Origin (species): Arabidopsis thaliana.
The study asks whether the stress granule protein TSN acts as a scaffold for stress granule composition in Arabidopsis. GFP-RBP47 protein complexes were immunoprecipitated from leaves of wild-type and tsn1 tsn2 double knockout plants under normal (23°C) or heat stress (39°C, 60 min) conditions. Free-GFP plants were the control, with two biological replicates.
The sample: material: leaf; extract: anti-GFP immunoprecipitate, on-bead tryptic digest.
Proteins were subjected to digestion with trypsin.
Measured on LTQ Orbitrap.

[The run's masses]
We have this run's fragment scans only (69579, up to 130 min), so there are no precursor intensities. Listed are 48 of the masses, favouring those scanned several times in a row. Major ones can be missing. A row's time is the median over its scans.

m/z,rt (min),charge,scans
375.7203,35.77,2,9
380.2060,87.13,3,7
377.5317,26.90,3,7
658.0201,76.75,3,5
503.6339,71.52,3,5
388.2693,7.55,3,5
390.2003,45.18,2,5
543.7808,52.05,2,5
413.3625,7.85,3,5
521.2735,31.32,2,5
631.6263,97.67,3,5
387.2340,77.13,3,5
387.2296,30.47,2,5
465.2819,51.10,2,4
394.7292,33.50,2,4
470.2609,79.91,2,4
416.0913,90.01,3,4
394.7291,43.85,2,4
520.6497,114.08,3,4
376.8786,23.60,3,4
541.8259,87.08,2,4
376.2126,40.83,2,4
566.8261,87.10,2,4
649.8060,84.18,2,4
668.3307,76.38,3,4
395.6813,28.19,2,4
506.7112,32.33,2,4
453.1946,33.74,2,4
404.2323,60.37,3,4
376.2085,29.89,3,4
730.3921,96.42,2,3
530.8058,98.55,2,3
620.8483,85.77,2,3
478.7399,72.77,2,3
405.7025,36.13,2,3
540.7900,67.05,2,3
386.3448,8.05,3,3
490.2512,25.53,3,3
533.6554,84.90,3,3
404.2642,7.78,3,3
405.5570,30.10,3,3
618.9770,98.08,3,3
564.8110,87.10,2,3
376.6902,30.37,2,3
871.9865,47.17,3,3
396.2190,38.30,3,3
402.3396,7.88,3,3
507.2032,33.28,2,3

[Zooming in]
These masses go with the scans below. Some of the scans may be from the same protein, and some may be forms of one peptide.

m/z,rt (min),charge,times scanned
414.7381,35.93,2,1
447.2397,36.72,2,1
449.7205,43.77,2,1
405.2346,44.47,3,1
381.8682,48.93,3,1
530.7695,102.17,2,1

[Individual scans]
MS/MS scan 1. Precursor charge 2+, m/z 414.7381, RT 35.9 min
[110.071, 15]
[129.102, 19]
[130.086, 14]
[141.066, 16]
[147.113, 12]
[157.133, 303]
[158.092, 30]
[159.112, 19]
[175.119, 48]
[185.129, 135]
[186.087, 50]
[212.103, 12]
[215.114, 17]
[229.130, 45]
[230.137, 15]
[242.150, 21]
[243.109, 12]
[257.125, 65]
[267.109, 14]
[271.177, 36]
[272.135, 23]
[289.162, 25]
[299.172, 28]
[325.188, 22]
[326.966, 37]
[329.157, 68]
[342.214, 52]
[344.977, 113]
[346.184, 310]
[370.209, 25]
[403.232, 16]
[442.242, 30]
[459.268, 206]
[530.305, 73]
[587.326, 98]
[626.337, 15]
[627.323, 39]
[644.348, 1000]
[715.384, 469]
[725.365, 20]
Candidates:
1) LAGGAVNAR [40%]
2) LAGAGVNAR [35%]
Peak annotations, taking the likeliest candidate: {"157.133": "a2+", "158.092": "y1-NH3+", "175.119": "y1+", "185.129": "b2+", "186.087": "internal-NA", "229.130": "y2-NH3+", "230.137": "y4++", "242.150": "b3+", "257.125": "internal-AGGA", "271.177": "a4+", "299.172": "b4+", "342.214": "a5+", "370.209": "b5+", "442.242": "y4-NH3+", "459.268": "y4+", "530.305": "y5+", "587.326": "y6+", "627.323": "y7-NH3+", "644.348": "y7+", "715.384": "y8+"}

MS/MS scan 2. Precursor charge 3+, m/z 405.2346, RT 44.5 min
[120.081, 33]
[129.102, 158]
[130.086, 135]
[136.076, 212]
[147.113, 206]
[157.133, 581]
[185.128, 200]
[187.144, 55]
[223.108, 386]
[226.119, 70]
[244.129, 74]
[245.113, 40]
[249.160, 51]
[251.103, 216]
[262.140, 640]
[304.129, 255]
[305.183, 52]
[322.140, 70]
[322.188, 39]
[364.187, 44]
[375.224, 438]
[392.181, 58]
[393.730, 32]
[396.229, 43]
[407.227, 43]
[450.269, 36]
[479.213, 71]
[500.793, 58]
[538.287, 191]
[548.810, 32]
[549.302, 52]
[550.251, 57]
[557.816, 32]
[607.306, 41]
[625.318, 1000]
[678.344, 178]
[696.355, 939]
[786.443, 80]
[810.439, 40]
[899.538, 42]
Candidates:
1) VNTLIRPDGTK [90%]
Peak annotations: {"129.102": "y1-H2O+", "130.086": "y1-NH3+", "147.113": "y1+", "305.183": "y3+", "393.730": "y7++", "450.269": "y8++", "500.793": "y9++", "548.810": "y10-H2O++", "549.302": "y10-NH3++", "557.816": "y10++", "786.443": "y7+", "899.538": "y8+"}

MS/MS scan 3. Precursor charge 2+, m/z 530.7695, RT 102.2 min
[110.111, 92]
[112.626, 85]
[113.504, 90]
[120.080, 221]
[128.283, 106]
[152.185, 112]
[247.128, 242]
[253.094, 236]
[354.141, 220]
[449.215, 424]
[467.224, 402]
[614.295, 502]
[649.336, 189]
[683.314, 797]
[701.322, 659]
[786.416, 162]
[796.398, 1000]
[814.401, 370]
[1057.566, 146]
Candidates:
1) DHTIFSLID [99%]
Peak annotations: {"120.080": "Imm-F", "247.128": "y2+", "253.094": "b2+", "354.141": "b3+", "449.215": "b4-H2O+", "467.224": "b4+", "614.295": "b5+", "683.314": "b6-H2O+", "701.322": "b6+", "786.416": "a7+", "796.398": "b7-H2O+", "814.401": "b7+"}

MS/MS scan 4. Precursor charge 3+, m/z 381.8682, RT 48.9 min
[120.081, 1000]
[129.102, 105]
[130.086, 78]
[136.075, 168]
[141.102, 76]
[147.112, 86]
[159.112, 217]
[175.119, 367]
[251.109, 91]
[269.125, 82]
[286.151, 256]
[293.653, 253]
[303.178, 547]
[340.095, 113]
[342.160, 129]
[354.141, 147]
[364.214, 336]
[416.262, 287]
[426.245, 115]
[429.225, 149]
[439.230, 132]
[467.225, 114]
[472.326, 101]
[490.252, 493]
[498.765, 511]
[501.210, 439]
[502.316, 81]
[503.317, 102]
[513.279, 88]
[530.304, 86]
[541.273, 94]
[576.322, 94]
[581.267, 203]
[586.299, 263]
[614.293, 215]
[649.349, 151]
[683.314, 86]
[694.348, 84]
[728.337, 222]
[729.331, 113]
Candidates:
1) WQAVENLGAR [90%]
Peak annotations: {"175.119": "y1+", "286.151": "y3-NH3+", "303.178": "y3+", "416.262": "y4+", "513.279": "y5-NH3+", "530.304": "y5+", "586.299": "a5+", "614.293": "b5+", "728.337": "b6+"}

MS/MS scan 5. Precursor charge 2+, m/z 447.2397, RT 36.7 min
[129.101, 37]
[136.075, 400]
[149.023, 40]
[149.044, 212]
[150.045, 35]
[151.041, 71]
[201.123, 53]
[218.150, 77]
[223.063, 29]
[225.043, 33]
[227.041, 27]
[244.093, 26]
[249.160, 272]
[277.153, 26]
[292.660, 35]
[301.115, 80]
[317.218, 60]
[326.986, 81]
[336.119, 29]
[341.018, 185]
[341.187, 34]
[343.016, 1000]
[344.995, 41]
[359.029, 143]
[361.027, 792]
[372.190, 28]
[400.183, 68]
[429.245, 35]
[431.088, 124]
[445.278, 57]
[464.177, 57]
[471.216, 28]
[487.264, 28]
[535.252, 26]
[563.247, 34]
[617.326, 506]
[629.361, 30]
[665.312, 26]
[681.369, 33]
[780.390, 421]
Candidates:
1) IYGDQVAK [99%]
Peak annotations: {"129.101": "y1-H2O+", "136.075": "Imm-Y", "201.123": "y2-NH3+", "218.150": "y2+", "249.160": "a2+", "277.153": "b2+", "301.115": "internal-GDQ", "317.218": "y3+", "336.119": "internal-YGD", "400.183": "internal-GDQV", "445.278": "y4+", "464.177": "internal-YGDQ", "617.326": "y6+", "780.390": "y7+"}

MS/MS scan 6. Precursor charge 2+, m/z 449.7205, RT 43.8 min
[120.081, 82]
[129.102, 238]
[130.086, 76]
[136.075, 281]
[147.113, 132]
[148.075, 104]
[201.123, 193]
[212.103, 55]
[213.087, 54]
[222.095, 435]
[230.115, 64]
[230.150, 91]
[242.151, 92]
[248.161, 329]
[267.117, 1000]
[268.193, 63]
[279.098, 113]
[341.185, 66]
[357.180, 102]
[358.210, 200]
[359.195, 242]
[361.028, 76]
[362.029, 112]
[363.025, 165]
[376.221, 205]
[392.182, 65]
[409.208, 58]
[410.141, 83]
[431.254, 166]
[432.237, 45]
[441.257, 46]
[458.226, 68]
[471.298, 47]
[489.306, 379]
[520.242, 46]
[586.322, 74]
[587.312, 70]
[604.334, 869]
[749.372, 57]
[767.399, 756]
Candidates:
1) MYDIQTK [99%]
Peak annotations: {"129.102": "y1-H2O+", "130.086": "y1-NH3+", "136.075": "Imm-Y", "147.113": "y1+", "212.103": "internal-QT-H2O", "230.115": "internal-QT", "230.150": "y2-H2O+", "242.151": "internal-IQ", "248.161": "y2+", "267.117": "a2+", "279.098": "internal-YD", "357.180": "internal-DIQ", "358.210": "y3-H2O+", "359.195": "y3-NH3+", "376.221": "y3+", "392.182": "internal-YDI", "410.141": "b3+", "458.226": "internal-DIQT", "471.298": "y4-H2O+", "489.306": "y4+", "520.242": "internal-YDIQ", "586.322": "y5-H2O+", "587.312": "y5-NH3+", "604.334": "y5+", "767.399": "y6+"}

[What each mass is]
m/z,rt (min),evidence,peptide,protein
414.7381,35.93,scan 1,LAGGAVNAR (only a guess),-
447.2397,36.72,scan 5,IYGDQVAK,RPL27
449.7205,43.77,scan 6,MYDIQTK,RPL23AA (or a close relative)
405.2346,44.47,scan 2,VNTLIRPDGTK,RPL23AA (or a close relative)
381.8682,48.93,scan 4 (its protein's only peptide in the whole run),WQAVENLGAR,Threonine dehydratase (Q8GUG5) (rests on one peptide)
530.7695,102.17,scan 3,DHTIFSLID,RPL27

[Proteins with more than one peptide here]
- Scans 2 and 6: 2 peptides of Large ribosomal subunit protein uL23z (RPL23AA, Q8LD46). These scans cover residues 114-120 and 122-132 of its 154 residues. Each could also come from a close relative.
- Scans 3 and 5: 2 peptides of Large ribosomal subunit protein bL27c (RPL27, Q9FLN4). These scans cover residues 82-89 and 113-121 of its 198 residues.